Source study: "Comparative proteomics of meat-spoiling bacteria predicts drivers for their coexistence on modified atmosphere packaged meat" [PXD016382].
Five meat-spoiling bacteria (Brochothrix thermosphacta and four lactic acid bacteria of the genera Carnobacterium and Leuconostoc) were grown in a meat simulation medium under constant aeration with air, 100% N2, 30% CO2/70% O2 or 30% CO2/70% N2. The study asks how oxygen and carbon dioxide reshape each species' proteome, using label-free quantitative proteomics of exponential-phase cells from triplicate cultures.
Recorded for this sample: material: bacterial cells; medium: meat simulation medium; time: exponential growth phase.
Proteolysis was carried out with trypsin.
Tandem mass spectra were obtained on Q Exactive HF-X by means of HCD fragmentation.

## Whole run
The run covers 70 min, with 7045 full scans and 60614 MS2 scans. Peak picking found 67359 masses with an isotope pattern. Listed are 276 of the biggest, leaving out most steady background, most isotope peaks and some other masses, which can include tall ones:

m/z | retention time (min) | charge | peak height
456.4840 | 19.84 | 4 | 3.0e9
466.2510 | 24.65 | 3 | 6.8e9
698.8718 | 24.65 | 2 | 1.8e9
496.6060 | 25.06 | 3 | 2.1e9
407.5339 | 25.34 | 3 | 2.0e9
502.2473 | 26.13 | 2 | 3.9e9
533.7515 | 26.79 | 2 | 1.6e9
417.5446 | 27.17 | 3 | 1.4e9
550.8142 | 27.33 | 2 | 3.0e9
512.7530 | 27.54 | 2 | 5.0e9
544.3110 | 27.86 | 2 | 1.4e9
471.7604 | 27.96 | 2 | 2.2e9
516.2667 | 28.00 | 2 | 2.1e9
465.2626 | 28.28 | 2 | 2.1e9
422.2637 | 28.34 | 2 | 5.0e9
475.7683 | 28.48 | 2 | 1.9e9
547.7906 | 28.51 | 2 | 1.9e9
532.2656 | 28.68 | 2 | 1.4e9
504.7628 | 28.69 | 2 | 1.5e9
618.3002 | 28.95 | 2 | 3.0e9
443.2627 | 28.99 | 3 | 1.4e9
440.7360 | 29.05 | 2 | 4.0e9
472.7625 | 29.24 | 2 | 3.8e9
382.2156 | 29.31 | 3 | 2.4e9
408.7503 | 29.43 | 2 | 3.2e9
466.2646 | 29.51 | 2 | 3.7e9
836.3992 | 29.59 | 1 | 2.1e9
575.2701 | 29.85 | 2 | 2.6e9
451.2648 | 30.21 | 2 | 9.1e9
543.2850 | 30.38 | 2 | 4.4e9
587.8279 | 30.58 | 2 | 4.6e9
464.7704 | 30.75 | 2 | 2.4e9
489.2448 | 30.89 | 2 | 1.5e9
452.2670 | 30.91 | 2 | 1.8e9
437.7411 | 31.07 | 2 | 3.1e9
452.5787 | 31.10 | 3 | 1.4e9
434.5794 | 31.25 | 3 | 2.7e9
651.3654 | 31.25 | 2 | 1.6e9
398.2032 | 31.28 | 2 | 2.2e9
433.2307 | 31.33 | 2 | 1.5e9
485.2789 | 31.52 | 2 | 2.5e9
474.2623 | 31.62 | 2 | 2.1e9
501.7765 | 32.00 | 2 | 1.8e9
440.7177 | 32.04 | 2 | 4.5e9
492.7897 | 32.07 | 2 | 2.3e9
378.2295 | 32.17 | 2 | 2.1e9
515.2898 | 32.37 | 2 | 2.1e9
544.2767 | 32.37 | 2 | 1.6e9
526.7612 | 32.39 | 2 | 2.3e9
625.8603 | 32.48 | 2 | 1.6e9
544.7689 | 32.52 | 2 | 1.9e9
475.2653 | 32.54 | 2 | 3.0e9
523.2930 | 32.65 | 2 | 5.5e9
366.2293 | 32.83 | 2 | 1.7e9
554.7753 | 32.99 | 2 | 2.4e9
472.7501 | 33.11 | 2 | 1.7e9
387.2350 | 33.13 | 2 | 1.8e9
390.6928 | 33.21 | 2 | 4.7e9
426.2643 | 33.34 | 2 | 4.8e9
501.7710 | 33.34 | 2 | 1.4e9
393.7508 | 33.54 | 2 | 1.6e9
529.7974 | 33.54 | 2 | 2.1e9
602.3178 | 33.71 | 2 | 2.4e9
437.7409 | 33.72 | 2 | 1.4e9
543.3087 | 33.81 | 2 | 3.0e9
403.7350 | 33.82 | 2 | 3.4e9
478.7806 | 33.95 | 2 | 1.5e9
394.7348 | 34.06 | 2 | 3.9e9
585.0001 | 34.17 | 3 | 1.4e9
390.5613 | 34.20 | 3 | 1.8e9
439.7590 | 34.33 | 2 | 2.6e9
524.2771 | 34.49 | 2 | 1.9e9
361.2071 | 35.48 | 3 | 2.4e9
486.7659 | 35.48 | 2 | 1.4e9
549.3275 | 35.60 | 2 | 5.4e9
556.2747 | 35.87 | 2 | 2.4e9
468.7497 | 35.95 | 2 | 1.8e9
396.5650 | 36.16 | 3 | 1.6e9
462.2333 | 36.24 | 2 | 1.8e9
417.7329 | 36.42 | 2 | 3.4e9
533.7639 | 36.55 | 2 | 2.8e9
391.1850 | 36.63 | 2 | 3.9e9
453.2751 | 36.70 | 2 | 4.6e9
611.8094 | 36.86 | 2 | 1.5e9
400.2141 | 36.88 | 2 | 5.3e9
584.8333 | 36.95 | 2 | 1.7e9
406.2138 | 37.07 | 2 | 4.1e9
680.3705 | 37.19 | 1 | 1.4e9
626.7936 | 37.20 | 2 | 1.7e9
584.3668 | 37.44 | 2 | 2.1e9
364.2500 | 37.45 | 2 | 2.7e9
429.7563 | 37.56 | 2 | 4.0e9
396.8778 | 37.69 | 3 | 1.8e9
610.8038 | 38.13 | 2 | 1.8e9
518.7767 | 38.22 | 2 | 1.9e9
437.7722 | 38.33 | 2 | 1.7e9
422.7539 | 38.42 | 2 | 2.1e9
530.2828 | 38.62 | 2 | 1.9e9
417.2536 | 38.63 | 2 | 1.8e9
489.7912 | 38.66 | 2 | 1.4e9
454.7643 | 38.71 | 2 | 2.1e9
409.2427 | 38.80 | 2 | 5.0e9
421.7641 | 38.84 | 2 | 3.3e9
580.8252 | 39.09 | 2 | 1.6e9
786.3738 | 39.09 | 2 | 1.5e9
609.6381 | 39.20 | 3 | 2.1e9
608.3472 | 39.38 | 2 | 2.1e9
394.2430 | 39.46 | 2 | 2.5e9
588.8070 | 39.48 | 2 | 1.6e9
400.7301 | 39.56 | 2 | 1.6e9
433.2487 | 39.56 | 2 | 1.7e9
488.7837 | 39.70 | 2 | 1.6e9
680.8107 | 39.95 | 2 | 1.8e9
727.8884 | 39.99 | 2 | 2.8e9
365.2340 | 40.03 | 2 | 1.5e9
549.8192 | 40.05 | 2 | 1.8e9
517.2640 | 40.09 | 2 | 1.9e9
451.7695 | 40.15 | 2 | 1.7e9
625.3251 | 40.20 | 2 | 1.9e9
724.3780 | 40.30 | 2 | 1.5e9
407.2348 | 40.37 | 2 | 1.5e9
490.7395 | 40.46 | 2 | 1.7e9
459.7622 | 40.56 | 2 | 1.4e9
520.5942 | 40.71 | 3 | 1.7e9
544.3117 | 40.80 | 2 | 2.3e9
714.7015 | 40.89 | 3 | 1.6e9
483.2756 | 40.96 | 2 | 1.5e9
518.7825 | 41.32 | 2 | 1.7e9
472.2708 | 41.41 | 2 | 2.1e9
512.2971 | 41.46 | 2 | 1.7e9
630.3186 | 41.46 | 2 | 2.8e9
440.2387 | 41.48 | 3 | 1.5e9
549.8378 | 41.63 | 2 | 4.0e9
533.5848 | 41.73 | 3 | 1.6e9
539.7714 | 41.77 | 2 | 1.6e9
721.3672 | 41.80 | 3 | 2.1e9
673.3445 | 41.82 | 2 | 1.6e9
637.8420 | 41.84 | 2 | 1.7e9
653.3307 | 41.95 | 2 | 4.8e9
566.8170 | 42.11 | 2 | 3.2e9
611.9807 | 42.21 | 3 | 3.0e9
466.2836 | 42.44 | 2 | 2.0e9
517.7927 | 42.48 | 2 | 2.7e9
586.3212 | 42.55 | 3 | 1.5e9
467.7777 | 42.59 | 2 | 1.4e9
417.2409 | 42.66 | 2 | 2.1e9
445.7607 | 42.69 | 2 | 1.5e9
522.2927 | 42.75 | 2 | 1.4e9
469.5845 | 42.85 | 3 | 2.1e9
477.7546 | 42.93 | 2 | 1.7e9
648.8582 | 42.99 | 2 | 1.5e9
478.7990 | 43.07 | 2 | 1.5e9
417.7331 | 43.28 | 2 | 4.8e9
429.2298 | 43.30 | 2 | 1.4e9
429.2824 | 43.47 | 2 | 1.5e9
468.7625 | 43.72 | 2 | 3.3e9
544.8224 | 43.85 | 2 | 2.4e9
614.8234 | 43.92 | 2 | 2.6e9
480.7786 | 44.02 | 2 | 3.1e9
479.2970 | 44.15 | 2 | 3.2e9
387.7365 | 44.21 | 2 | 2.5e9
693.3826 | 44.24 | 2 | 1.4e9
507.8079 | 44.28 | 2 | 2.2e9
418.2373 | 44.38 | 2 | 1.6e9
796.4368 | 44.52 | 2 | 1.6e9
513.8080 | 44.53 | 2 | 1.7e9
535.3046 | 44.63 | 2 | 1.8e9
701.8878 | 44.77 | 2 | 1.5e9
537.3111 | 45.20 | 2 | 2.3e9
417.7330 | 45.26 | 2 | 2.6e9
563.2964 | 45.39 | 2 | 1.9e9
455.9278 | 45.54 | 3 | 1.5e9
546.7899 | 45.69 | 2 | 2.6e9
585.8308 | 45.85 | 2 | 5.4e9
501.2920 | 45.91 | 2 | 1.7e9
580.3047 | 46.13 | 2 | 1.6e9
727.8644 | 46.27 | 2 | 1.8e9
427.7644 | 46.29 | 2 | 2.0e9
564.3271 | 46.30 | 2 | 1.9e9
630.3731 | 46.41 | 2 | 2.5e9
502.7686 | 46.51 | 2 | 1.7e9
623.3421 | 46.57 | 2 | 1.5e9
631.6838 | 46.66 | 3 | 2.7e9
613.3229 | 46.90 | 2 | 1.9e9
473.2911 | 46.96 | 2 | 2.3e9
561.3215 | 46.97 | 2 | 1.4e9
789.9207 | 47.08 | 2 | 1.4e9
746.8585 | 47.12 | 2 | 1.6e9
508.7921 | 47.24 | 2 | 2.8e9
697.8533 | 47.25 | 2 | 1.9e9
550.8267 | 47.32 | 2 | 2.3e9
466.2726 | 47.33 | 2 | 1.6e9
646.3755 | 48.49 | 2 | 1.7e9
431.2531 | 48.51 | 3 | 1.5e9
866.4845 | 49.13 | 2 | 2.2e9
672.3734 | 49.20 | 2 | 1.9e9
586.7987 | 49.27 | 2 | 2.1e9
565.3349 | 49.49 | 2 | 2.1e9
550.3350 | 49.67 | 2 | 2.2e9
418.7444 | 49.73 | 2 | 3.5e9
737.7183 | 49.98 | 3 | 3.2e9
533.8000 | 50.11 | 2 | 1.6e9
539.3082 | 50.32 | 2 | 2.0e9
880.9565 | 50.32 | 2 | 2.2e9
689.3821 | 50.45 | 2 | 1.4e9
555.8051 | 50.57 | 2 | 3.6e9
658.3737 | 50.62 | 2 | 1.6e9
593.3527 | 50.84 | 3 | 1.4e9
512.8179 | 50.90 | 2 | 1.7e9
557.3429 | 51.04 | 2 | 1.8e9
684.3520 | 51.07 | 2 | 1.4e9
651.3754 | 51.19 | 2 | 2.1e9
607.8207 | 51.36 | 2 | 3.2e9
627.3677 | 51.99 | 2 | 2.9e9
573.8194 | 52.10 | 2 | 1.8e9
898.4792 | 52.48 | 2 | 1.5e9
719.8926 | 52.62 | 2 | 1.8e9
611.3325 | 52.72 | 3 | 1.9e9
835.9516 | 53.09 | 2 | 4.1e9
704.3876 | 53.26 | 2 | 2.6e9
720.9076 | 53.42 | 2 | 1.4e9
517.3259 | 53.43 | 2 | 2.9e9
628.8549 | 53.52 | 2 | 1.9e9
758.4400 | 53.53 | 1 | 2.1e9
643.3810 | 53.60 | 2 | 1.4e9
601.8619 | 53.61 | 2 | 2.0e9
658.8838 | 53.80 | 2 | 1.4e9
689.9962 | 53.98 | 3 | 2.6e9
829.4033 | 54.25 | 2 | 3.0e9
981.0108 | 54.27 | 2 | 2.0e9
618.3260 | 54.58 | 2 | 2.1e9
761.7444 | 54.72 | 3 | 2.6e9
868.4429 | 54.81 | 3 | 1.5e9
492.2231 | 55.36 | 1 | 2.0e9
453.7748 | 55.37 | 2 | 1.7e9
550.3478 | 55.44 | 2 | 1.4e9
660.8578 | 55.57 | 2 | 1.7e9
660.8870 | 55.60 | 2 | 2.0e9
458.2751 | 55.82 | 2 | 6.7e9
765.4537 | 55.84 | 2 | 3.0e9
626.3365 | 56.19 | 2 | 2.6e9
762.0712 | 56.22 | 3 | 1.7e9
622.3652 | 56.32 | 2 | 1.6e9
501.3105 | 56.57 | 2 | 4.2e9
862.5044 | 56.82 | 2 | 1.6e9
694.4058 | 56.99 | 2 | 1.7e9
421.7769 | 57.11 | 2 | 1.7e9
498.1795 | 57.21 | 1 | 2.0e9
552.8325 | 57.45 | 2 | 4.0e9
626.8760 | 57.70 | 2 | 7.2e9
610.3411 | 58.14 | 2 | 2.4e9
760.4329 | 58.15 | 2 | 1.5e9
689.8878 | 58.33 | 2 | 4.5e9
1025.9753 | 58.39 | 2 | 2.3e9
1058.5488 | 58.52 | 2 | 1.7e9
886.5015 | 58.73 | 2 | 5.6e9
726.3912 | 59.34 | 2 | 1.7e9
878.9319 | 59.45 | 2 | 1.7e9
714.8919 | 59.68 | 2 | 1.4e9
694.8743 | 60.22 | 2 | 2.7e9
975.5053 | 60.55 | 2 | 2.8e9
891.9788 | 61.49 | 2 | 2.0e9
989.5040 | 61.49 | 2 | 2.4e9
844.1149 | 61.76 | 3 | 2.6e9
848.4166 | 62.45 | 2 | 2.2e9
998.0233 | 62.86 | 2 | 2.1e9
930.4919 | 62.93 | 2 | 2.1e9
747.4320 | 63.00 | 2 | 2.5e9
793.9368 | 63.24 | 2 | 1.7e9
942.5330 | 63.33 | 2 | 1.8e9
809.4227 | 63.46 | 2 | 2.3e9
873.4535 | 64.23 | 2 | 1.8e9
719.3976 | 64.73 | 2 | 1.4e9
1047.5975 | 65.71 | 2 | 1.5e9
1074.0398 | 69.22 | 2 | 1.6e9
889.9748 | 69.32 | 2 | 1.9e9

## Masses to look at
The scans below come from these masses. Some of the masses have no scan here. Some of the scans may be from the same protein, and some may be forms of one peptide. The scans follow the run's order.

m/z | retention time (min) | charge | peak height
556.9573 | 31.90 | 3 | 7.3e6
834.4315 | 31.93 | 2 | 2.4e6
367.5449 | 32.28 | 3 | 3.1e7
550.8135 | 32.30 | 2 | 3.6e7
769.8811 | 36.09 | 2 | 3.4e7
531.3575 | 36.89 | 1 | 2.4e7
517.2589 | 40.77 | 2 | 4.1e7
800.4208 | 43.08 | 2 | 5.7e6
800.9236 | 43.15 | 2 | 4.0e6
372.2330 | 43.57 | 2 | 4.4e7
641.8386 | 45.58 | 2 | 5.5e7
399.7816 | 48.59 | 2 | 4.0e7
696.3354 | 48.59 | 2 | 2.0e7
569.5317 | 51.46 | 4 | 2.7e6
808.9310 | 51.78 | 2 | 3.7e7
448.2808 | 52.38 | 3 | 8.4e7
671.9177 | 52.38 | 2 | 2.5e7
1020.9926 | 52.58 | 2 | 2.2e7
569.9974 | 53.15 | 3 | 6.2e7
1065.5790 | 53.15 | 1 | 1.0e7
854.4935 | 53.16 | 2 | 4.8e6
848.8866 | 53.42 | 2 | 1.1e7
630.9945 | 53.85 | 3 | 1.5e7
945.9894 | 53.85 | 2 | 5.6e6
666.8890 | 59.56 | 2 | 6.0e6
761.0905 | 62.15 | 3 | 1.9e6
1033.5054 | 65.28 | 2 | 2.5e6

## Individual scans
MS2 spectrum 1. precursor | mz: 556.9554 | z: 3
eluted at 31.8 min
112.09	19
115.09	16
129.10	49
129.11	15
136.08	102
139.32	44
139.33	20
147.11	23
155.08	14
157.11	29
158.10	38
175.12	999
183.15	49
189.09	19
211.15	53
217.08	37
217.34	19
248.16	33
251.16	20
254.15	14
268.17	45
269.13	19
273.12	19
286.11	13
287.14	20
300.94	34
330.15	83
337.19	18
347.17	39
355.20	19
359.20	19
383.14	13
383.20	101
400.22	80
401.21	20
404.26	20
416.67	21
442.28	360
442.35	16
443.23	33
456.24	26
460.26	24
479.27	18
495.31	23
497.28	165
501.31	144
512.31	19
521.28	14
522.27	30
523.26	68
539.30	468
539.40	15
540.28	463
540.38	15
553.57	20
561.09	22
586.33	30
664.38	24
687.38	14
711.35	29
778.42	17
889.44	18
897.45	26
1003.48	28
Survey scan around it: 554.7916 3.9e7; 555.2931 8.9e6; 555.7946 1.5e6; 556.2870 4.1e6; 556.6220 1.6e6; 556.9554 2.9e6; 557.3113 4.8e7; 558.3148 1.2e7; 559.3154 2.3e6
Fragment ions: 147.11 y_1 +K, 248.16 y_2 +T, 404.26 y_4 +GV, 501.31 y_5 +P, 251.16 y_5^2, 664.38 y_6 +Y, 778.42 y_7 +N, 586.33 b_6, 687.38 b_7 +T, 889.44 b_9 +SD, 1003.48 b_10 +N, 129.10 y_1-H2O, 136.08 Imm-Y
Suggested sequence: KALTGDTSDNYPGVTK at M+2
Posterior probability: 90%
Protein: DNA polymerase I (polA, A0ABM9V1V6)

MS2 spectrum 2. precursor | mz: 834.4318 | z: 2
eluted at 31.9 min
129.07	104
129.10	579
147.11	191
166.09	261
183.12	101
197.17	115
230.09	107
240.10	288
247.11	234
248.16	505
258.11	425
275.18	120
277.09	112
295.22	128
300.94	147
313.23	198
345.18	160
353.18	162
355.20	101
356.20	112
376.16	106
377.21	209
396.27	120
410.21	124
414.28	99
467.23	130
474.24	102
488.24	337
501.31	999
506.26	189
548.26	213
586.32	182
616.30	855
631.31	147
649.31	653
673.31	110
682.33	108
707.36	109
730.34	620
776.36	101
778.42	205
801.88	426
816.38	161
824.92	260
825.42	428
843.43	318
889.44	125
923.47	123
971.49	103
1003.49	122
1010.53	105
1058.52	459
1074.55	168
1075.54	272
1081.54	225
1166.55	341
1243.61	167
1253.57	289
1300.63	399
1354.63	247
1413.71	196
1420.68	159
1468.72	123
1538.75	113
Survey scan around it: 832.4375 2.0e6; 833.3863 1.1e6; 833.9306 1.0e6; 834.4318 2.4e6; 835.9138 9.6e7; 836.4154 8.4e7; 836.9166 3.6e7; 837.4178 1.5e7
Fragment ions: 147.11 y_1 +K, 248.16 y_2 +T, 501.31 y_5 +PGV, 778.42 y_7 +NY, 1081.54 y_10 +TSD, 1253.57 y_12 +GD, 1354.63 y_13 +T, 1538.75 y_15 +AL, 313.23 b_3 +KAL, 414.28 b_4 +T, 586.32 b_6 +GD, 889.44 b_9 +TSD, 1003.49 b_10 +N, 1166.55 b_11 +Y, 129.10 y_1-H2O, 183.12 b_2-NH3, 295.22 b_3-H2O, 396.27 b_4-H2O, 824.92 p-H2O^2, 825.42 p-NH3^2, 355.20 internal PGVT
Suggested sequence: KALTGDTSDNYPGVTK at M+1
Posterior probability: 99%
Protein: DNA polymerase I (polA, A0ABM9V1V6)

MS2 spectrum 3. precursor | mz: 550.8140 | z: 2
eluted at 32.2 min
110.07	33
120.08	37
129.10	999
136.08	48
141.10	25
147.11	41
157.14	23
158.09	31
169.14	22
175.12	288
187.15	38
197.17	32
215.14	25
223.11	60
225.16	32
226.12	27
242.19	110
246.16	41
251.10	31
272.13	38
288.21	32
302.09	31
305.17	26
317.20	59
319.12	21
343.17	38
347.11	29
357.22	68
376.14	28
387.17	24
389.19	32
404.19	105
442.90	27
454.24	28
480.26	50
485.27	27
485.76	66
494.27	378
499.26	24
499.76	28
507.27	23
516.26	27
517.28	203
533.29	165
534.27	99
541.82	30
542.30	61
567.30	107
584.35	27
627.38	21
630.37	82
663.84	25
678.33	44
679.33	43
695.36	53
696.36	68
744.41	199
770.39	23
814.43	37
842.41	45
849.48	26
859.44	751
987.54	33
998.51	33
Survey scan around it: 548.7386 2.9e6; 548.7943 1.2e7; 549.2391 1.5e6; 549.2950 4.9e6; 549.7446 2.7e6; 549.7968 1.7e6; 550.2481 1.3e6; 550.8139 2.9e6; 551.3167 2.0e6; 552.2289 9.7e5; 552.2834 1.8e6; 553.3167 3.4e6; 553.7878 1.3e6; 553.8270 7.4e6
Fragment ions: 175.12 y_1 +R, 404.19 y_3 +ND, 517.28 y_4 +I, 630.37 y_5 +L, 744.41 y_6 +N, 859.44 y_7 +D, 987.54 y_8 +K, 494.27 y_8^2, 242.19 b_2 +LK, 357.22 b_3 +D, 584.35 b_5 +NL, 158.09 y_1-NH3, 387.17 y_3-NH3, 842.41 y_7-NH3, 485.76 y_8-NH3^2, 225.16 b_2-NH3, 454.24 b_4-NH3, 542.30 p-NH3^2, 343.17 internal DNL
Suggested sequence: LKDNLINDR
Posterior probability: 99%
Protein: DNA polymerase I (polA, A0ABM9V1V6)

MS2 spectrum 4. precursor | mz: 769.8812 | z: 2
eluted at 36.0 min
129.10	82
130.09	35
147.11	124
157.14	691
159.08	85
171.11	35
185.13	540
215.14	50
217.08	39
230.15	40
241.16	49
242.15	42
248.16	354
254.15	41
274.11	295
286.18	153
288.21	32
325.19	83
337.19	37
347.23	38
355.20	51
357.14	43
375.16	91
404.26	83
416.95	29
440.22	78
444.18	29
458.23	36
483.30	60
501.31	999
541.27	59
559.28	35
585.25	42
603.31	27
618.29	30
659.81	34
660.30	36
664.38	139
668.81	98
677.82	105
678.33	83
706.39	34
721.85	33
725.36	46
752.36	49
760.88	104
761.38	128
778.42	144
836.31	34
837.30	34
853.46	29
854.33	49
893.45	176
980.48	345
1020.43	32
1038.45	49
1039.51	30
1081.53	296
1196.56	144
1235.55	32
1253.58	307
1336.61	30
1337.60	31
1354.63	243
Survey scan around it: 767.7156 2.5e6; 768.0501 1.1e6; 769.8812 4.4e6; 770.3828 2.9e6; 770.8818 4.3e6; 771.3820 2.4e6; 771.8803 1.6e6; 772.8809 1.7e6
Fragment ions: 147.11 y_1 +K, 248.16 y_2 +T, 347.23 y_3 +V, 404.26 y_4 +G, 501.31 y_5 +P, 664.38 y_6 +Y, 778.42 y_7 +N, 893.45 y_8 +D, 980.48 y_9 +S, 1081.53 y_10 +T, 541.27 y_10^2, 1196.56 y_11 +D, 1253.58 y_12 +G, 1354.63 y_13 +T, 677.82 y_13^2, 185.13 b_2 +AL, 286.18 b_3 +T, 458.23 b_5 +GD, 559.28 b_6 +T, 1038.45 b_10, 129.10 y_1-H2O, 130.09 y_1-NH3, 230.15 y_2-H2O, 483.30 y_5-H2O, 618.29 y_12-H2O^2, 1336.61 y_13-H2O, 1337.60 y_13-NH3, 668.81 y_13-H2O^2, 325.19 b_4-H2O, 440.22 b_5-H2O, 1020.43 b_10-H2O, 157.14 a_2, 760.88 p-H2O^2, 159.08 internal TG, 215.14 internal LT, 217.08 internal DT, 254.15 internal PGV, 274.11 internal TGD, 355.20 internal PGVT, 375.16 internal TGDT, 761.38 p-H2O^2 isotope
Suggested sequence: ALTGDTSDNYPGVTK
Posterior probability: 99%
Protein: DNA polymerase I (polA, A0ABM9V1V6)

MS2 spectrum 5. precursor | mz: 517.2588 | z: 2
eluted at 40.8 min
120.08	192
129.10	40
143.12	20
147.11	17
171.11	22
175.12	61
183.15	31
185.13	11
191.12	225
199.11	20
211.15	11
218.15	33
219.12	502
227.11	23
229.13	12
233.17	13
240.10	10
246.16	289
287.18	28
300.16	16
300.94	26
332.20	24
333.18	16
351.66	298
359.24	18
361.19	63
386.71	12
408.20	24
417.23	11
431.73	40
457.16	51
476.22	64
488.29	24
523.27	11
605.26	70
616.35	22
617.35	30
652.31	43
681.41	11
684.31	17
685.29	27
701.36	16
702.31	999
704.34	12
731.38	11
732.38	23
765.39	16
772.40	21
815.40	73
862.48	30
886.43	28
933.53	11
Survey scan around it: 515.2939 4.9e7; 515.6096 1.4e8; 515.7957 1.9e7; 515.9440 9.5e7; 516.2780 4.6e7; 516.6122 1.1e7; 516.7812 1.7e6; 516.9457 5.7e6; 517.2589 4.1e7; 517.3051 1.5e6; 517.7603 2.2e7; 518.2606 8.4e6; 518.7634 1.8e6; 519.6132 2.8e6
Fragment ions: 175.12 y_1 +R, 246.16 y_2 +A, 361.19 y_3 +D, 476.22 y_4 +D, 605.26 y_5 +E, 702.31 y_6 +P, 351.66 y_6^2, 815.40 y_7 +I, 408.20 y_7^2, 886.43 y_8 +A, 219.12 b_2 +FA, 332.20 b_3 +I, 229.13 y_2-NH3, 684.31 y_6-H2O, 685.29 y_6-NH3, 191.12 a_2, 183.15 internal IP-CO, 185.13 internal AI, 199.11 internal PE-CO, 211.15 internal IP, 227.11 internal PE, 457.16 internal PEDD, 120.08 Imm-F
Suggested sequence: FAIPEDDAR
Posterior probability: 99%
Protein: DNA polymerase I (polA, A0ABM9V1V6)

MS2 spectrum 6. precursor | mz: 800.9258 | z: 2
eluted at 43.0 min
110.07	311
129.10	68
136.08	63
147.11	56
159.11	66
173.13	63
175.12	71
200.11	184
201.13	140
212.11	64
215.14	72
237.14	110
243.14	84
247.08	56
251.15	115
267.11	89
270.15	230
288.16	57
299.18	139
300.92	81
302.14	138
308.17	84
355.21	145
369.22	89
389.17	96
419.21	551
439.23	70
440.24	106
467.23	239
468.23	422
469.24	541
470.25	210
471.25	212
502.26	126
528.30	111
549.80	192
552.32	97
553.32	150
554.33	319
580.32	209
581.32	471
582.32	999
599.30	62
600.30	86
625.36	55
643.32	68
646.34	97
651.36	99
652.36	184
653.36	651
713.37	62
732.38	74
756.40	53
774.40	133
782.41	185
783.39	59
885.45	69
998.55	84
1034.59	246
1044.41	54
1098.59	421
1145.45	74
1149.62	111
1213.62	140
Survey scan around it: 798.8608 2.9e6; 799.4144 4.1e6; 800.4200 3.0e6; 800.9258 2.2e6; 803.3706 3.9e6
Fragment ions: 175.12 y_1 +R, 419.21 y_3 +PM[+15.9949], 646.34 y_5 +NI, 774.40 y_6 +Q, 1098.59 y_9 +PNL, 549.80 y_9^2, 1213.62 y_10 +D, 201.13 b_2 +LS, 288.16 b_3 +S, 502.26 b_5 +VD, 355.21 y_3-CH4SO, 1034.59 y_9-CH4SO, 1149.62 y_10-CH4SO, 270.15 b_3-H2O, 369.22 b_4-H2O, 173.13 a_2, 302.14 internal SVD, 389.17 internal SSVD
Suggested sequence: LSSVDPNLQNIPM[+15.9949]R at M+1
Posterior probability: 98%
Protein: DNA polymerase I (polA, A0ABM9V1V6)

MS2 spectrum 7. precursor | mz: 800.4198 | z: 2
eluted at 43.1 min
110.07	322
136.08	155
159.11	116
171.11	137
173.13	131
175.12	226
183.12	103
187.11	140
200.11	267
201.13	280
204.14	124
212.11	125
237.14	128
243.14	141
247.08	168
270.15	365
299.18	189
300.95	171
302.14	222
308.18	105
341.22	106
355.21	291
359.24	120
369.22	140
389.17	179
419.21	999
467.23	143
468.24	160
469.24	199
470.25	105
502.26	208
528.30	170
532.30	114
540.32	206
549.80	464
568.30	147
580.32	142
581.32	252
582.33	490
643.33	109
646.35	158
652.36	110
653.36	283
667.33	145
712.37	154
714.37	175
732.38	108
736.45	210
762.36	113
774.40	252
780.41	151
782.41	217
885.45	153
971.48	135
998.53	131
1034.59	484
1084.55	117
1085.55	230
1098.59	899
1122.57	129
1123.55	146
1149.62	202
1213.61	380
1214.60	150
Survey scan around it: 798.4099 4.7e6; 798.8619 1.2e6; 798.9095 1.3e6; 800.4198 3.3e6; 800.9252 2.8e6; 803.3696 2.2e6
Fragment ions: 175.12 y_1 +R, 419.21 y_3 +PM[+15.9949], 532.30 y_4 +I, 646.35 y_5 +N, 774.40 y_6 +Q, 1098.59 y_9 +PNL, 549.80 y_9^2, 1213.61 y_10 +D, 201.13 b_2 +LS, 502.26 b_5 +SVD, 355.21 y_3-CH4SO, 1034.59 y_9-CH4SO, 1149.62 y_10-CH4SO, 183.12 b_2-H2O, 270.15 b_3-H2O, 369.22 b_4-H2O, 173.13 a_2, 302.14 internal SVD, 389.17 internal SSVD
Suggested sequence: LSSVDPNLQNIPM[+15.9949]R
Posterior probability: 99%
Protein: DNA polymerase I (polA, A0ABM9V1V6)

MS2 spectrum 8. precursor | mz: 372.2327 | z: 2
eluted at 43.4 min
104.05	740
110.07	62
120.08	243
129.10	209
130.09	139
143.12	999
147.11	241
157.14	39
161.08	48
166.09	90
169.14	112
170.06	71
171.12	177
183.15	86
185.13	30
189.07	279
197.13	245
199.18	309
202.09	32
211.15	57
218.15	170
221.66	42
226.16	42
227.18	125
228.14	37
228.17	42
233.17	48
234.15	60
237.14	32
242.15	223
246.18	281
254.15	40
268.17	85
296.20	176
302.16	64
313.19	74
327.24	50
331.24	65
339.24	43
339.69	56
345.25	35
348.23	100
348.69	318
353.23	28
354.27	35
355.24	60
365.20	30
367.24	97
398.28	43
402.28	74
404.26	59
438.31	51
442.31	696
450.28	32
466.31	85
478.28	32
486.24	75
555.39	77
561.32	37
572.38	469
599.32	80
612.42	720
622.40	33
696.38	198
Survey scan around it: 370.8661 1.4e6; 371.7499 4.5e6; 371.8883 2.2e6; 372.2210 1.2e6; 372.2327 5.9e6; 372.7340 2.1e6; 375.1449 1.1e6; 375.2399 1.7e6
Fragment ions: 147.11 y_1 +K, 246.18 y_2 +V, 345.25 y_3 +V, 442.31 y_4 +P, 221.66 y_4^2, 555.39 y_5 +L, 612.42 y_6 +G, 189.07 b_2 +MG, 302.16 b_3 +L, 129.10 y_1-H2O, 130.09 y_1-NH3, 228.17 y_2-H2O, 327.24 y_3-H2O, 161.08 a_2, 268.17 internal GLP, 296.20 internal PVV, 367.24 internal GLPV, 104.05 Imm-M
Suggested sequence: MGLPVVK
Posterior probability: 99%
Protein: DNA polymerase I (polA, A0ABM9V1V6)

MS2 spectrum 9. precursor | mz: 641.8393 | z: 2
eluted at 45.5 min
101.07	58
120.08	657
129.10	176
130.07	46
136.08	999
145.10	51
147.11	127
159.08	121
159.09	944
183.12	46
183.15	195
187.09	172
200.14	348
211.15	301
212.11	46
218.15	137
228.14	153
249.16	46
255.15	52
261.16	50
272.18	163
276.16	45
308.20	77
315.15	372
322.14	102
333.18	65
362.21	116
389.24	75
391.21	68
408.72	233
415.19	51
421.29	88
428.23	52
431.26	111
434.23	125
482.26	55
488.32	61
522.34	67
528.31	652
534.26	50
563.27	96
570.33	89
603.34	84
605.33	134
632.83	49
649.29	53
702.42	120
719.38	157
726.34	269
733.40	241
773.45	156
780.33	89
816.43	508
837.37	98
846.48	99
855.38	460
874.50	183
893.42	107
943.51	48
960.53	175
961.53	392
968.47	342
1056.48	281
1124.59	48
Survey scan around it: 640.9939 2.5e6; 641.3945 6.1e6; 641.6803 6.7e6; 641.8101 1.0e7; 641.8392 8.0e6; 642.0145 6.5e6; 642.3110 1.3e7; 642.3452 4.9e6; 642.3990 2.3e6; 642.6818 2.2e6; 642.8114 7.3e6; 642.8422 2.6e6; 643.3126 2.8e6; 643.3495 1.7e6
Fragment ions: 147.11 y_1 +K, 276.16 y_2 +E, 389.24 y_3 +L, 488.32 y_4 +V, 603.34 y_5 +D, 773.45 y_7 +AV, 874.50 y_8 +T, 961.53 y_9 +S, 1124.59 y_10 +Y, 159.08 b_2 +TG, 322.14 b_3 +Y, 129.10 y_1-H2O, 632.83 p-H2O^2, 136.08 Imm-Y
Suggested sequence: TGYSTAVDVLEK
Posterior probability: 99%
Protein: DNA polymerase I (polA, A0ABM9V1V6)
Likely interfering peptide: KLAEGAYINFPNGSVTGGK, charge 3, m/z 641.68; its peaks: 261.16 y_3, 362.21 y_4, 570.33 b_6, 605.33 y_7, 719.38 y_8, 733.40 b_7, 816.43 y_9, 846.48 b_8, 960.53 b_9

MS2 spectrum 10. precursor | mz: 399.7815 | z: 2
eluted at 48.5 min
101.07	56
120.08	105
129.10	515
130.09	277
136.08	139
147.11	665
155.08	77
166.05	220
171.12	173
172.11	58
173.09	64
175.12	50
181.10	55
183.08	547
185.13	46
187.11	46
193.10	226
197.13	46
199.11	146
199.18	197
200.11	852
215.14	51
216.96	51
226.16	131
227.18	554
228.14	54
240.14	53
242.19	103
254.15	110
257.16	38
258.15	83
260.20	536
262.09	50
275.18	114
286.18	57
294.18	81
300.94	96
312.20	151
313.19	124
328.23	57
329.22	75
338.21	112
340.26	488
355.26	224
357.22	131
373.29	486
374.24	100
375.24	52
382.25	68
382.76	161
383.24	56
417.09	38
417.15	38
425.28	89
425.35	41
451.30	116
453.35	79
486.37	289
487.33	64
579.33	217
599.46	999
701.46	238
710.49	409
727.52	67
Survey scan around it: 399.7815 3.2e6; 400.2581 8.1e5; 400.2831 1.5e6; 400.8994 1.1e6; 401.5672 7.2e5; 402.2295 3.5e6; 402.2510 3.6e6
Fragment ions: 147.11 y_1 +K, 260.20 y_2 +L, 373.29 y_3 +L, 486.37 y_4 +I, 599.46 y_5 +L, 727.52 y_6 +Q, 200.11 b_2 +AQ, 313.19 b_3 +L, 129.10 y_1-H2O, 130.09 y_1-NH3, 242.19 y_2-H2O, 710.49 y_6-NH3, 183.08 b_2-NH3, 172.11 a_2, 199.18 internal LI-CO, 227.18 internal LI, 340.26 internal LIL, 453.35 internal LILL, 101.07 Imm-Q
Suggested sequence: AQLILLK
Posterior probability: 99%
Protein: DNA polymerase I (polA, A0ABM9V1V6)

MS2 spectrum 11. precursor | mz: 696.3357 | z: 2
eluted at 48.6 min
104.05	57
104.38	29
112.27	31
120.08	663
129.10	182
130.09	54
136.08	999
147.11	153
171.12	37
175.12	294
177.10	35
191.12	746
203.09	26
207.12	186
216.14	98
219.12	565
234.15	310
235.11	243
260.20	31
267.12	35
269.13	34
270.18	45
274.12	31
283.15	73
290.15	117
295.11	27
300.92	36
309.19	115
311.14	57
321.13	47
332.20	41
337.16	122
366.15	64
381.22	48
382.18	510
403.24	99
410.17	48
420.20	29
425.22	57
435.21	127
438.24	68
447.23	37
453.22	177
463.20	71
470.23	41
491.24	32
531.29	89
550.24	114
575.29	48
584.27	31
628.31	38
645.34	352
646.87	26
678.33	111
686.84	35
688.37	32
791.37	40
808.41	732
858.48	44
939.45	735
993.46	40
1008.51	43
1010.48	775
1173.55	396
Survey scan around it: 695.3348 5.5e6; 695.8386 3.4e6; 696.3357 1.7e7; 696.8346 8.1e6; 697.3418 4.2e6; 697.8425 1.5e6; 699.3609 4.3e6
Fragment ions: 175.12 y_1 +R, 290.15 y_2 +D, 403.24 y_3 +L, 531.29 y_4 +Q, 645.34 y_5 +N, 808.41 y_6 +Y, 939.45 y_7 +M, 470.23 y_7^2, 1010.48 y_8 +A, 1173.55 y_9 +Y, 219.12 b_2 +AF, 382.18 b_3 +Y, 453.22 b_4 +A, 584.27 b_5 +M, 628.31 y_5-NH3, 791.37 y_6-NH3, 993.46 y_8-NH3, 435.21 b_4-H2O, 191.12 a_2, 425.22 a_4, 203.09 internal AM, 207.12 internal YA-CO, 235.11 internal YA, 267.12 internal MY-CO, 283.15 internal FY-CO, 295.11 internal MY, 311.14 internal FY, 366.15 internal YAM, 104.05 Imm-M, 120.08 Imm-F, 136.08 Imm-Y
Suggested sequence: AFYAMYNQLDR
Posterior probability: 99%
Protein: DNA polymerase I (polA, A0ABM9V1V6)

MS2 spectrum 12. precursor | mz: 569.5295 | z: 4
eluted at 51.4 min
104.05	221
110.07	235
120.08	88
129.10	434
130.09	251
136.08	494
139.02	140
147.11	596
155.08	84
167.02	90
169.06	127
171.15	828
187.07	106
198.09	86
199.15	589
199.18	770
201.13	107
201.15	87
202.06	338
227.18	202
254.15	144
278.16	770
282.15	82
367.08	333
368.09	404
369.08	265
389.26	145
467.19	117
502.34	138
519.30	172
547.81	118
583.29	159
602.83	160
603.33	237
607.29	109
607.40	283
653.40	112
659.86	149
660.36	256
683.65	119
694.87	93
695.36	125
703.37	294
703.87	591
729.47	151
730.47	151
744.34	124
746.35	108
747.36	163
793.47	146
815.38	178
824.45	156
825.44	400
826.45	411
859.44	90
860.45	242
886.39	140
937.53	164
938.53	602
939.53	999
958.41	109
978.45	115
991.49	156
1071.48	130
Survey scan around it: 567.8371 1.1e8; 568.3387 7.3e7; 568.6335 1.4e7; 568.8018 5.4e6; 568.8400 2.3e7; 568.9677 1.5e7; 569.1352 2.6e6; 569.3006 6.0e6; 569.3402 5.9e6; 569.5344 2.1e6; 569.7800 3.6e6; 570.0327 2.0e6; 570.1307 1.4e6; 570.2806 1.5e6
Fragment ions: 147.11 y_1 +K, 278.16 y_2 +M, 607.29 y_5 +VDD, 744.34 y_6 +H, 815.38 y_7 +A, 978.45 y_8 +Y, 683.65 y_17^3, 227.18 b_2 +LL, 129.10 y_1-H2O, 130.09 y_1-NH3, 199.18 a_2, 467.19 internal HVDD, 104.05 Imm-M, 110.07 Imm-H, 136.08 Imm-Y
Suggested sequence: LLAEYHDIDNLYAHVDDMK
Posterior probability: 90%
Protein: DNA polymerase I (polA, A0ABM9V1V6)

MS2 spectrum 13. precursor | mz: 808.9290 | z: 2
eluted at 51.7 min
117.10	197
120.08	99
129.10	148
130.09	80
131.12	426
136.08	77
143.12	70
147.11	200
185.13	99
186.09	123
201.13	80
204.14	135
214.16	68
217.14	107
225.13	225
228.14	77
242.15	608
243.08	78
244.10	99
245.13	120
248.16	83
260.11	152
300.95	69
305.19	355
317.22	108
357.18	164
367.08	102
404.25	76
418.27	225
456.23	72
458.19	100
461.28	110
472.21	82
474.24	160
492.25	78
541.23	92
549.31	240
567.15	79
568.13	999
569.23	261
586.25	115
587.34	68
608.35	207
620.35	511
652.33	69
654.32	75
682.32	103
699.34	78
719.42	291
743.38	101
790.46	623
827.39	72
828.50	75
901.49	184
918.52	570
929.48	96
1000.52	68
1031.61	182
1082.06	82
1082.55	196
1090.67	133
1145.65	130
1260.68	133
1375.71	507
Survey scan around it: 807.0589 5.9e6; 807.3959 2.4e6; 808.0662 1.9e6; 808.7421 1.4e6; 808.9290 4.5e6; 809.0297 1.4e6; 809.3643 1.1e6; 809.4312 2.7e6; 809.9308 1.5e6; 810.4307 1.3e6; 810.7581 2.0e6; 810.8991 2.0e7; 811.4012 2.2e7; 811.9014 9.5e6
Fragment ions: 147.11 y_1 +K, 248.16 y_2 +T, 305.19 y_3 +G, 418.27 y_4 +L, 549.31 y_5 +M, 620.35 y_6 +A, 719.42 y_7 +V, 790.46 y_8 +A, 918.52 y_9 +Q, 1031.61 y_10 +L, 1145.65 y_11 +N, 1260.68 y_12 +D, 1375.71 y_13 +D, 242.15 b_2 +LQ, 357.18 b_3 +D, 472.21 b_4 +D, 586.25 b_5 +N, 699.34 b_6 +L, 827.39 b_7 +Q, 129.10 y_1-H2O, 130.09 y_1-NH3, 901.49 y_9-NH3, 743.38 y_14-H2O^2, 225.13 b_2-NH3, 569.23 b_5-NH3, 682.32 b_6-NH3, 214.16 a_2, 217.14 internal ML-CO, 228.14 internal NL, 244.10 internal QD, 245.13 internal ML, 458.19 internal DDNL
Suggested sequence: LQDDNLQAVAMLGTK
Posterior probability: 99%
Protein: DNA polymerase I (polA, A0ABM9V1V6)

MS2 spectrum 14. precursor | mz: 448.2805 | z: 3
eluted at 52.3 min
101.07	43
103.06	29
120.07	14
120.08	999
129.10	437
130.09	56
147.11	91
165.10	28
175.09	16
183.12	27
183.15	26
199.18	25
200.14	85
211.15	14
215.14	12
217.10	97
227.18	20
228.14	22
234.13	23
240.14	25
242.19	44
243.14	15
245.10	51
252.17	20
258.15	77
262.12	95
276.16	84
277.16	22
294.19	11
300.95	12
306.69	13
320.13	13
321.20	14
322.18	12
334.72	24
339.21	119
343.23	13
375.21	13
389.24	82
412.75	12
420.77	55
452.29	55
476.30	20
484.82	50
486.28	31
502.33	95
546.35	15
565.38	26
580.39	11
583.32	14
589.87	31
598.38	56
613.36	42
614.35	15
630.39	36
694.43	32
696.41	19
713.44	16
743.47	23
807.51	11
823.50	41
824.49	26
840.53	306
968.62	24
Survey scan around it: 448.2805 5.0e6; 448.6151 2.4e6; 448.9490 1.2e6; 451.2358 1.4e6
Fragment ions: 147.11 y_1 +K, 276.16 y_2 +E, 389.24 y_3 +I, 502.33 y_4 +I, 630.39 y_5 +Q, 743.47 y_6 +L, 840.53 y_7 +P, 420.77 y_7^2, 968.62 y_8 +K, 484.82 y_8^2, 598.38 y_10^2 +NL, 262.12 b_2 +FN, 375.21 b_3 +L, 713.44 b_6 +KPL, 129.10 y_1-H2O, 130.09 y_1-NH3, 258.15 y_2-H2O, 613.36 y_5-NH3, 306.69 y_5-H2O^2, 823.50 y_7-NH3, 476.30 y_8-NH3^2, 589.87 y_10-NH3^2, 245.10 b_2-NH3, 486.28 b_4-NH3, 696.41 b_6-NH3, 412.75 b_7-NH3^2, 234.13 a_2, 183.15 internal PL-CO, 199.18 internal II-CO, 200.14 internal NL-CO, 211.15 internal PL, 215.14 internal IE-CO, 227.18 internal II, 228.14 internal NL, 242.19 internal LK, 243.14 internal IE, 339.21 internal PLQ, 452.29 internal PLQI, 565.38 internal PLQII, 101.07 Imm-Q, 120.08 Imm-F
Suggested sequence: FNLKPLQIIEK
Posterior probability: 99%
Protein: DNA polymerase I (polA, A0ABM9V1V6)

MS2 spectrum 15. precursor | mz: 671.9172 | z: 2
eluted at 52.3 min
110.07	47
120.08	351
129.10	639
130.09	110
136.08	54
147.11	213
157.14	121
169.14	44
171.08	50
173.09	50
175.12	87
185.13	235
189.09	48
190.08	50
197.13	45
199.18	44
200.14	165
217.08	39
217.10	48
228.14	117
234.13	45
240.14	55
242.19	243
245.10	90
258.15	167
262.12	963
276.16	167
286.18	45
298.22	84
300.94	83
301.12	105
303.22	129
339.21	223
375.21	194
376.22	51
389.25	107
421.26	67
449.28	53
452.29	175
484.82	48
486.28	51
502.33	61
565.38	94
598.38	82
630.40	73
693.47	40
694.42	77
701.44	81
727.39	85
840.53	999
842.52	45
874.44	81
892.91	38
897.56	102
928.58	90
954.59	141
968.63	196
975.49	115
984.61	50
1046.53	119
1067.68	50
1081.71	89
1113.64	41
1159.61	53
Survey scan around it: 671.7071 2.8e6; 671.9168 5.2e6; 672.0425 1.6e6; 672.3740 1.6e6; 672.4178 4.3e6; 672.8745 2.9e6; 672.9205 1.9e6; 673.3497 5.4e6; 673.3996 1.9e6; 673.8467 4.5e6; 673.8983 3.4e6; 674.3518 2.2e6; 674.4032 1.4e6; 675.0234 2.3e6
The same neutral mass as scan 14, in a different charge state and at about the same time. Recurring here: that scan's y_1, y_2, y_3, y_4, y_7, y_8, y_8^2 and y_10^2.
Fragment ions: 147.11 y_1 +K, 276.16 y_2 +E, 389.25 y_3 +I, 502.33 y_4 +I, 840.53 y_7 +PLQ, 968.63 y_8 +K, 484.82 y_8^2, 1081.71 y_9 +L, 598.38 y_10^2 +N, 262.12 b_2 +FN, 375.21 b_3 +L, 421.26 b_7^2, 954.59 b_8 +I, 1067.68 b_9 +I, 129.10 y_1-H2O, 130.09 y_1-NH3, 258.15 y_2-H2O, 245.10 b_2-NH3, 486.28 b_4-NH3, 234.13 a_2, 200.14 internal NL-CO, 228.14 internal NL, 242.19 internal LK, 339.21 internal PLQ, 452.29 internal PLQI, 565.38 internal PLQII, 694.42 internal PLQIIE, 120.08 Imm-F
Suggested sequence: FNLKPLQIIEK
Posterior probability: 99%
Protein: DNA polymerase I (polA, A0ABM9V1V6)
Likely interfering peptide: IALATFSTYTQK, charge 2, m/z 672.37; its peaks: 185.13 b_2, 298.22 b_3, 874.44 y_7, 975.49 y_8, 1046.53 y_9, 1159.61 y_10

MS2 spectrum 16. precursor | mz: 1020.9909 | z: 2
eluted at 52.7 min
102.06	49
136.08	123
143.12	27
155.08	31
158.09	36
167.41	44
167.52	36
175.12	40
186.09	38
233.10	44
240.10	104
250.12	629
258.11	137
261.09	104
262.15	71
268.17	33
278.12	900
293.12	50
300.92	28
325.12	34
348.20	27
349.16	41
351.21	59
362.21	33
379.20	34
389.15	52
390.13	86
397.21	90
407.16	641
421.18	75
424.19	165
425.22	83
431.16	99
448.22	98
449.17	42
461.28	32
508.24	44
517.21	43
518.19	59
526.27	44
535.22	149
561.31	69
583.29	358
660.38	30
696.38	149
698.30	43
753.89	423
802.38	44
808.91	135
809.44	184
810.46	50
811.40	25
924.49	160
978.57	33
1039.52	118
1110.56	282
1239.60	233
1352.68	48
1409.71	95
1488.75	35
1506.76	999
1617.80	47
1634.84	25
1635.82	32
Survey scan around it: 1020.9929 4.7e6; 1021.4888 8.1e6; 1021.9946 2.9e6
Fragment ions: 175.12 y_1 +R, 262.15 y_2 +S, 526.27 y_4 +TY, 583.29 y_5 +G, 696.38 y_6 +I, 924.49 y_8 +DI, 1039.52 y_9 +D, 1110.56 y_10 +A, 1239.60 y_11 +E, 1352.68 y_12 +L, 1409.71 y_13 +G, 1506.76 y_14 +P, 753.89 y_14^2, 278.12 b_2 +NY, 407.16 b_3 +E, 535.22 b_4 +Q, 802.38 b_7 +PGL, 158.09 y_1-NH3, 1488.75 y_14-H2O, 1617.80 y_15-NH3, 808.91 y_15-H2O^2, 261.09 b_2-NH3, 389.15 b_3-H2O, 390.13 b_3-NH3, 517.21 b_4-H2O, 518.19 b_4-NH3, 250.12 a_2, 155.08 internal PG, 240.10 internal EQ-H2O, 258.11 internal EQ, 268.17 internal PGL, 293.12 internal YE, 397.21 internal PGLE, 421.18 internal YEQ, 102.06 Imm-E, 136.08 Imm-Y
Suggested sequence: NYEQPGLEADDIIGTYSR
Posterior probability: 99%
Protein: DNA polymerase I (polA, A0ABM9V1V6)

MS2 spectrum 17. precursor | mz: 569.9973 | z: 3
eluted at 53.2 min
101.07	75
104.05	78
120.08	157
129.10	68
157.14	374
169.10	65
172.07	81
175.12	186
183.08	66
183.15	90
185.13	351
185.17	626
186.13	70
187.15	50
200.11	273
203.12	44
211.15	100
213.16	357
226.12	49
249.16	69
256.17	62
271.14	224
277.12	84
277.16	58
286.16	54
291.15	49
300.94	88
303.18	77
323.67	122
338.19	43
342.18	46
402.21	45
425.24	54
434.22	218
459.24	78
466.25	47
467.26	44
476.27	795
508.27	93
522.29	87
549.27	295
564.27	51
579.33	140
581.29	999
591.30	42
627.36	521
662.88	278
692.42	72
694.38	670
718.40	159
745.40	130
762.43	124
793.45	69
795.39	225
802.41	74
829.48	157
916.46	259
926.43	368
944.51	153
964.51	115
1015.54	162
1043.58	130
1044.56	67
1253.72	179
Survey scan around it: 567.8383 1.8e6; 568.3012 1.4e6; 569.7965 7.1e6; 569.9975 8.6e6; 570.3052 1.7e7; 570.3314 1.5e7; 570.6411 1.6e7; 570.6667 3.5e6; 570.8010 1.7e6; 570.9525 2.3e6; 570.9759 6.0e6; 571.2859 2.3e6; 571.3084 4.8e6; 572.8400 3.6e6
Fragment ions: 175.12 y_1 +R, 338.19 y_2 +Y, 466.25 y_3 +Q, 579.33 y_4 +L, 692.42 y_5 +I, 829.48 y_6 +H, 944.51 y_7 +D, 1043.58 y_8 +V, 522.29 y_8^2, 1253.72 y_10 +PI, 627.36 y_10^2, 662.88 y_11^2 +A, 762.43 y_13^2 +AQ, 185.13 b_2 +LA, 256.17 b_3 +A, 718.40 y_12-NH3^2, 157.14 a_2, 271.14 internal AAQ, 342.18 internal AAQA, 425.24 internal PIVD, 101.07 Imm-Q
Suggested sequence: LAAQAPIVDHILQYR
Posterior probability: 99%
Protein: DNA polymerase I (polA, A0ABM9V1V6)

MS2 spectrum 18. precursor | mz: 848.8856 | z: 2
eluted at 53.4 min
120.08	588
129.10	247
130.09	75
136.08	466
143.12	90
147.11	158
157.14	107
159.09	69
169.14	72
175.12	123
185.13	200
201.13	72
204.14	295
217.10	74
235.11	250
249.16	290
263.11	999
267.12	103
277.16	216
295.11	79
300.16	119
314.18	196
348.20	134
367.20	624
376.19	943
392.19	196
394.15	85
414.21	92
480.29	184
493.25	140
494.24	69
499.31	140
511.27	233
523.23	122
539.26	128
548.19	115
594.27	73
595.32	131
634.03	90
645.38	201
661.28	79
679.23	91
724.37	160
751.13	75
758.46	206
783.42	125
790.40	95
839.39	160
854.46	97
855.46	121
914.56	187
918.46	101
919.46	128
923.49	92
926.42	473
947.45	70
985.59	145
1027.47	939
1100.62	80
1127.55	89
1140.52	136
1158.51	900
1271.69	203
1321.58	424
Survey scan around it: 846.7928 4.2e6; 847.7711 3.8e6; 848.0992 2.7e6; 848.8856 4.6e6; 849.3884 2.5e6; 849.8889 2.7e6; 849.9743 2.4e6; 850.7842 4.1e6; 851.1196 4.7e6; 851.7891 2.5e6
Fragment ions: 147.11 y_1 +K, 204.14 y_2 +G, 367.20 y_3 +Y, 480.29 y_4 +I, 595.32 y_5 +D, 724.37 y_6 +E, 839.39 y_7 +D, 926.42 y_8 +S, 1027.47 y_9 +T, 1158.51 y_10 +M, 1321.58 y_11 +Y, 263.11 b_2 +FD, 376.19 b_3 +L, 539.26 b_4 +Y, 129.10 y_1-H2O, 130.09 y_1-NH3, 235.11 a_2, 348.20 a_3, 511.27 a_4, 249.16 internal LY-CO, 267.12 internal YM-CO, 277.16 internal LY, 295.11 internal YM, 392.19 internal DLY, 523.23 internal DLYM, 120.08 Imm-F, 136.08 Imm-Y
Suggested sequence: FDLYMTSDEDIYGK
Posterior probability: 99%
Protein: DNA polymerase I (polA, A0ABM9V1V6)
Likely interfering peptide: LAELGNDAGVIGAASLAR, charge 2, m/z 849.48; its peaks: 175.12 y_1, 185.13 b_2, 314.18 b_3, 645.38 y_7, 758.46 y_8, 914.56 y_10, 985.59 y_11, 1100.62 y_12, 1271.69 y_14

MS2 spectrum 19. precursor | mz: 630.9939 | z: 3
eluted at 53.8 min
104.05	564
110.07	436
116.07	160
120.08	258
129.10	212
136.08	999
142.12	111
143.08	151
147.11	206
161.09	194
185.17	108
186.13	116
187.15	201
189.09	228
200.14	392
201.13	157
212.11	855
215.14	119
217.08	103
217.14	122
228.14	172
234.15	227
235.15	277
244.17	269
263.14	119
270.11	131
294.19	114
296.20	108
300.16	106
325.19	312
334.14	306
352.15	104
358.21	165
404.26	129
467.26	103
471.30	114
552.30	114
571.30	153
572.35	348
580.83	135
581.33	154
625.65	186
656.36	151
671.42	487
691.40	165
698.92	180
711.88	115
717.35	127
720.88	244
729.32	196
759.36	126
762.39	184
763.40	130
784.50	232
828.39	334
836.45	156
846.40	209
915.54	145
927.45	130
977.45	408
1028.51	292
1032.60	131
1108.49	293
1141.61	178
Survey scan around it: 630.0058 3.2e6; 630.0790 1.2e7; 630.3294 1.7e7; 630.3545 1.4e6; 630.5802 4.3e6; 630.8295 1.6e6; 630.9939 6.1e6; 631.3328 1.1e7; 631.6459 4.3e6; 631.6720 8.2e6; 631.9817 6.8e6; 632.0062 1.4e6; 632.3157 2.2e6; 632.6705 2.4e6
Fragment ions: 147.11 y_1 +K, 234.15 y_2 +S, 729.32 y_6, 828.39 y_7 +V, 1028.51 y_9 +TV, 1141.61 y_10 +L, 571.30 y_10^2, 656.36 y_12^2 +GL, 720.88 y_13^2 +E, 189.09 b_2 +ST, 352.15 b_3 +Y, 129.10 y_1-H2O, 711.88 y_13-H2O^2, 334.14 b_3-H2O, 161.09 a_2, 300.16 internal EGL, 110.07 Imm-H, 136.08 Imm-Y
Suggested sequence: STYVEGLLTVVHDQDSK
Posterior probability: 99%
Protein: DNA polymerase I (polA, A0ABM9V1V6)
Likely interfering peptide: DRTGLTDSMMIVTINPK, charge 3, m/z 631.33; its peaks: 244.17 y_2, 358.21 y_3, 471.30 y_4, 671.42 y_6, 784.50 y_7, 846.40 b_8, 915.54 y_8, 977.45 b_9, 1108.49 b_10

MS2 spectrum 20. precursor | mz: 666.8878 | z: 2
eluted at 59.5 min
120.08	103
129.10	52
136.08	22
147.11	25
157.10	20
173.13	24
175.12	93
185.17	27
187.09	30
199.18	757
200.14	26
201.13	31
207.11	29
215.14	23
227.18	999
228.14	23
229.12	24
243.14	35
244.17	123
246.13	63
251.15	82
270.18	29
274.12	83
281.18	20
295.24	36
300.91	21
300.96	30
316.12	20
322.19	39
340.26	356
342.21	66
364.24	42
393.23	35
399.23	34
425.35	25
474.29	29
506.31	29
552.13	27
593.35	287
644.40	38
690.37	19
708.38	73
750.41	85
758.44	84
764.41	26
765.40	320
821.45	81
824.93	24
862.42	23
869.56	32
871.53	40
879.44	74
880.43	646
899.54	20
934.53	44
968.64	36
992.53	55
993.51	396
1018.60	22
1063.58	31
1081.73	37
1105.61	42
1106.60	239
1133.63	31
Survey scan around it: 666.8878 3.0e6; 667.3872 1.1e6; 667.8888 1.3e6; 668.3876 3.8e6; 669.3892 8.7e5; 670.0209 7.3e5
Fragment ions: 175.12 y_1 +R, 322.19 y_2 +F, 393.23 y_3 +A, 506.31 y_4 +L, 593.35 y_5 +S, 708.38 y_6 +N[+0.9840], 765.40 y_7 +G, 880.43 y_8 +D, 993.51 y_9 +I, 1106.60 y_10 +L, 227.18 b_2 +LL, 340.26 b_3 +L, 690.37 y_6-H2O, 862.42 y_8-H2O, 199.18 a_2, 173.13 internal SL-CO, 201.13 internal SL, 229.12 internal ID, 342.21 internal LID, 399.23 internal LIDG, 120.08 Imm-F
Suggested sequence: LLLIDGN[+0.9840]SLAFR
Posterior probability: 99%
Protein: DNA polymerase I (polA, A0ABM9V1V6)

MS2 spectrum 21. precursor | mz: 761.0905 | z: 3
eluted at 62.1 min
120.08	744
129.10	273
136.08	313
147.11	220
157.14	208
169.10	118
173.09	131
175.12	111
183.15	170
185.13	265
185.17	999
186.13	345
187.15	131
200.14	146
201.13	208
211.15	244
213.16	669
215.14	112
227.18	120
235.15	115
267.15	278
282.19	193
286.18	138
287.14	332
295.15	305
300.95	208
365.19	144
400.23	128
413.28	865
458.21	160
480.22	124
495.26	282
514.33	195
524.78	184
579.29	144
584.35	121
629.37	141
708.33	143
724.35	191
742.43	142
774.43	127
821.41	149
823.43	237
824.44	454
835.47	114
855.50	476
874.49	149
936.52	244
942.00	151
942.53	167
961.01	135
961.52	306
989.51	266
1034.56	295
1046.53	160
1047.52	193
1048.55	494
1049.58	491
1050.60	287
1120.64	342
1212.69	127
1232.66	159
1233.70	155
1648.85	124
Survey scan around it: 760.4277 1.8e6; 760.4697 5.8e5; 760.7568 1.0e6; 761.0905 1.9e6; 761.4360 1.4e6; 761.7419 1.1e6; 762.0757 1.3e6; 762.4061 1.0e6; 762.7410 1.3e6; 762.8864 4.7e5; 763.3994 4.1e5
Fragment ions: 175.12 y_1 +R, 1048.55 y_8, 524.78 y_8^2, 1232.66 y_10 +AL, 942.00 y_16^2, 185.13 b_2 +LA, 286.18 b_3 +T, 936.52 b_9, 1120.64 b_11 +LA, 1233.70 b_12 +L, 157.14 a_2, 136.08 Imm-Y
Suggested sequence: LATILTDAHLALPLEEIEYR
Posterior probability: 90%
Protein: DNA polymerase I (polA, A0ABM9V1V6)

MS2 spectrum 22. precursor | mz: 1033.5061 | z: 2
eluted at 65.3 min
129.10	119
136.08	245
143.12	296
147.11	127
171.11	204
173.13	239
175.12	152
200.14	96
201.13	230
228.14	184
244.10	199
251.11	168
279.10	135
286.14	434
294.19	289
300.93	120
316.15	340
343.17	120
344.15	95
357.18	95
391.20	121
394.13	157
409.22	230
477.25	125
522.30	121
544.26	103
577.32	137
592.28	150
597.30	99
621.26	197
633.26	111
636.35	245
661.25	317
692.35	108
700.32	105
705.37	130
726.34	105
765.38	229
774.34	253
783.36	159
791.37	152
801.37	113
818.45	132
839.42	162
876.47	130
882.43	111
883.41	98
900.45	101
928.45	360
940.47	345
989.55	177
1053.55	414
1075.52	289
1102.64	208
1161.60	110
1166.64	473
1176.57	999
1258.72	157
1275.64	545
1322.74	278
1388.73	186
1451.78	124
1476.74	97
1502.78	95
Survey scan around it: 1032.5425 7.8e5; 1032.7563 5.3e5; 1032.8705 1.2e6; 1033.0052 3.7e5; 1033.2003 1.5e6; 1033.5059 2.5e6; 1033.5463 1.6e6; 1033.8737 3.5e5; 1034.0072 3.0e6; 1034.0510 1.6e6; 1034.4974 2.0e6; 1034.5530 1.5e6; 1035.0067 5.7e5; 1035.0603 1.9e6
Fragment ions: 147.11 y_1 +K, 294.19 y_2 +F, 409.22 y_3 +D, 522.30 y_4 +L, 636.35 y_5 +N, 765.38 y_6 +E, 928.45 y_7 +Y, 1075.52 y_8 +F, 1176.57 y_9 +T, 1275.64 y_10 +V, 1388.73 y_11 +L, 1502.78 y_12 +N, 171.11 b_2 +GI, 286.14 b_3 +D, 791.37 b_7, 129.10 y_1-H2O, 391.20 y_3-H2O, 661.25 b_6-NH3, 774.34 b_7-NH3, 143.12 a_2, 173.13 internal VT-CO, 200.14 internal NL-CO, 201.13 internal VT, 228.14 internal NL, 244.10 internal EN, 251.11 internal DY-CO, 279.10 internal DY, 343.17 internal DNL, 357.18 internal ENL, 394.13 internal DYD, 136.08 Imm-Y
Suggested sequence: GIDYDNLVTFYENLDFK
Posterior probability: 99%
Protein: DNA polymerase I (polA, A0ABM9V1V6)

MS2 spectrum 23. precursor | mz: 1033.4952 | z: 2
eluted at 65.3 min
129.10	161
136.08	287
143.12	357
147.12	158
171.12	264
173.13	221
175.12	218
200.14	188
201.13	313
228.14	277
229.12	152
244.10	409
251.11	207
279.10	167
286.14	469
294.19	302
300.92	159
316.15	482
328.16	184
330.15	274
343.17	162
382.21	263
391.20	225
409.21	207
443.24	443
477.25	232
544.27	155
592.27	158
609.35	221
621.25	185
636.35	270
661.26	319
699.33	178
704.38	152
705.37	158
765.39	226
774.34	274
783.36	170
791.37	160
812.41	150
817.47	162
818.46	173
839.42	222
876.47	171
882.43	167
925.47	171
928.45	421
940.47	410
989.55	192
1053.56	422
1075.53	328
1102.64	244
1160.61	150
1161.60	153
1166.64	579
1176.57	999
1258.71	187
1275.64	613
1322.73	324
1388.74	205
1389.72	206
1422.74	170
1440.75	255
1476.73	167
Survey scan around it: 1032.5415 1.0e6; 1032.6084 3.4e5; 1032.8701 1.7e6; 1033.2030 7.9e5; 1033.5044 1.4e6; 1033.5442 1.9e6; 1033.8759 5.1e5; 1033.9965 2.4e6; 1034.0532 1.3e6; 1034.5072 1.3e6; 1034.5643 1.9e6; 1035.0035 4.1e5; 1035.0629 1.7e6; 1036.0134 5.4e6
The same precursor as scan 22 and at about the same time. Recurring here: scan 22's y_3, y_5, y_6, y_7, y_8, y_9, y_10 and y_11.
Fragment ions: 147.12 y_1 +K, 294.19 y_2 +F, 409.21 y_3 +D, 636.35 y_5 +NL, 765.39 y_6 +E, 928.45 y_7 +Y, 1075.53 y_8 +F, 1176.57 y_9 +T, 1275.64 y_10 +V, 1388.74 y_11 +L, 171.12 b_2 +GI, 286.14 b_3 +D, 791.37 b_7, 129.10 y_1-H2O, 391.20 y_3-H2O, 661.26 b_6-NH3, 774.34 b_7-NH3, 143.12 a_2, 343.17 internal DNL, 136.08 Imm-Y
Suggested sequence: GIDYDNLVTFYENLDFK
Posterior probability: 90%
Protein: DNA polymerase I (polA, A0ABM9V1V6)

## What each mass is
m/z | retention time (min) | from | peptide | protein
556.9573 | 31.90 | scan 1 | KALTGDTSDNYPGVTK at M+2 | polA
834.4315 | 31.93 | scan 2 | KALTGDTSDNYPGVTK at M+1 | polA
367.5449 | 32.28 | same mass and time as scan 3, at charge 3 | LKDNLINDR | polA
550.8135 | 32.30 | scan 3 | LKDNLINDR | polA
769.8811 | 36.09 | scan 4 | ALTGDTSDNYPGVTK | polA
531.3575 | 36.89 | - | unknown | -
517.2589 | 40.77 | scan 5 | FAIPEDDAR | polA
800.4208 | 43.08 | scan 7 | LSSVDPNLQNIPM[+15.9949]R | polA
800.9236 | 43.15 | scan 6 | LSSVDPNLQNIPM[+15.9949]R at M+1 | polA
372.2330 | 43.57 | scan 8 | MGLPVVK | polA
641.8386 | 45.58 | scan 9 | TGYSTAVDVLEK | polA
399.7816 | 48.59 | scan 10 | AQLILLK | polA
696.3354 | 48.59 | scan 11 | AFYAMYNQLDR | polA
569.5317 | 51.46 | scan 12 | LLAEYHDIDNLYAHVDDMK | polA
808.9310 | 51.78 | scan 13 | LQDDNLQAVAMLGTK | polA
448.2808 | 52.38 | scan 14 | FNLKPLQIIEK | polA
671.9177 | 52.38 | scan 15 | FNLKPLQIIEK | polA
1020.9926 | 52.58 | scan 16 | NYEQPGLEADDIIGTYSR | polA
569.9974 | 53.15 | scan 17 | LAAQAPIVDHILQYR | polA
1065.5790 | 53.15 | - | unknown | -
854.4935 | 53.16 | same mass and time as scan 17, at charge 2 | LAAQAPIVDHILQYR | polA
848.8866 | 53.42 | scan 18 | FDLYMTSDEDIYGK | polA
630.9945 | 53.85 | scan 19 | STYVEGLLTVVHDQDSK | polA
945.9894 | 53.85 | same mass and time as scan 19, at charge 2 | STYVEGLLTVVHDQDSK | polA
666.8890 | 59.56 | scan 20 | LLLIDGN[+0.9840]SLAFR | polA
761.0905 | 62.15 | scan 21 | LATILTDAHLALPLEEIEYR | polA
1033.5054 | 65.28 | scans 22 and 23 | GIDYDNLVTFYENLDFK | polA

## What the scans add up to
- Scans 1, 2, 3, 4, 5, 6, 7, 8, 9, 10, 11, 12, 13, 14, 15, 16, 17, 18, 19, 20, 21, 22 and 23: 19 peptides of DNA polymerase I (polA, A0ABM9V1V6). These scans cover residues 5-27, 108-125, 175-201, 210-228, 232-240, 249-285, 316-330, 391-397, 433-446, 450-458, 558-564, 568-594, 601-617 and 632-645 of its 893 residues.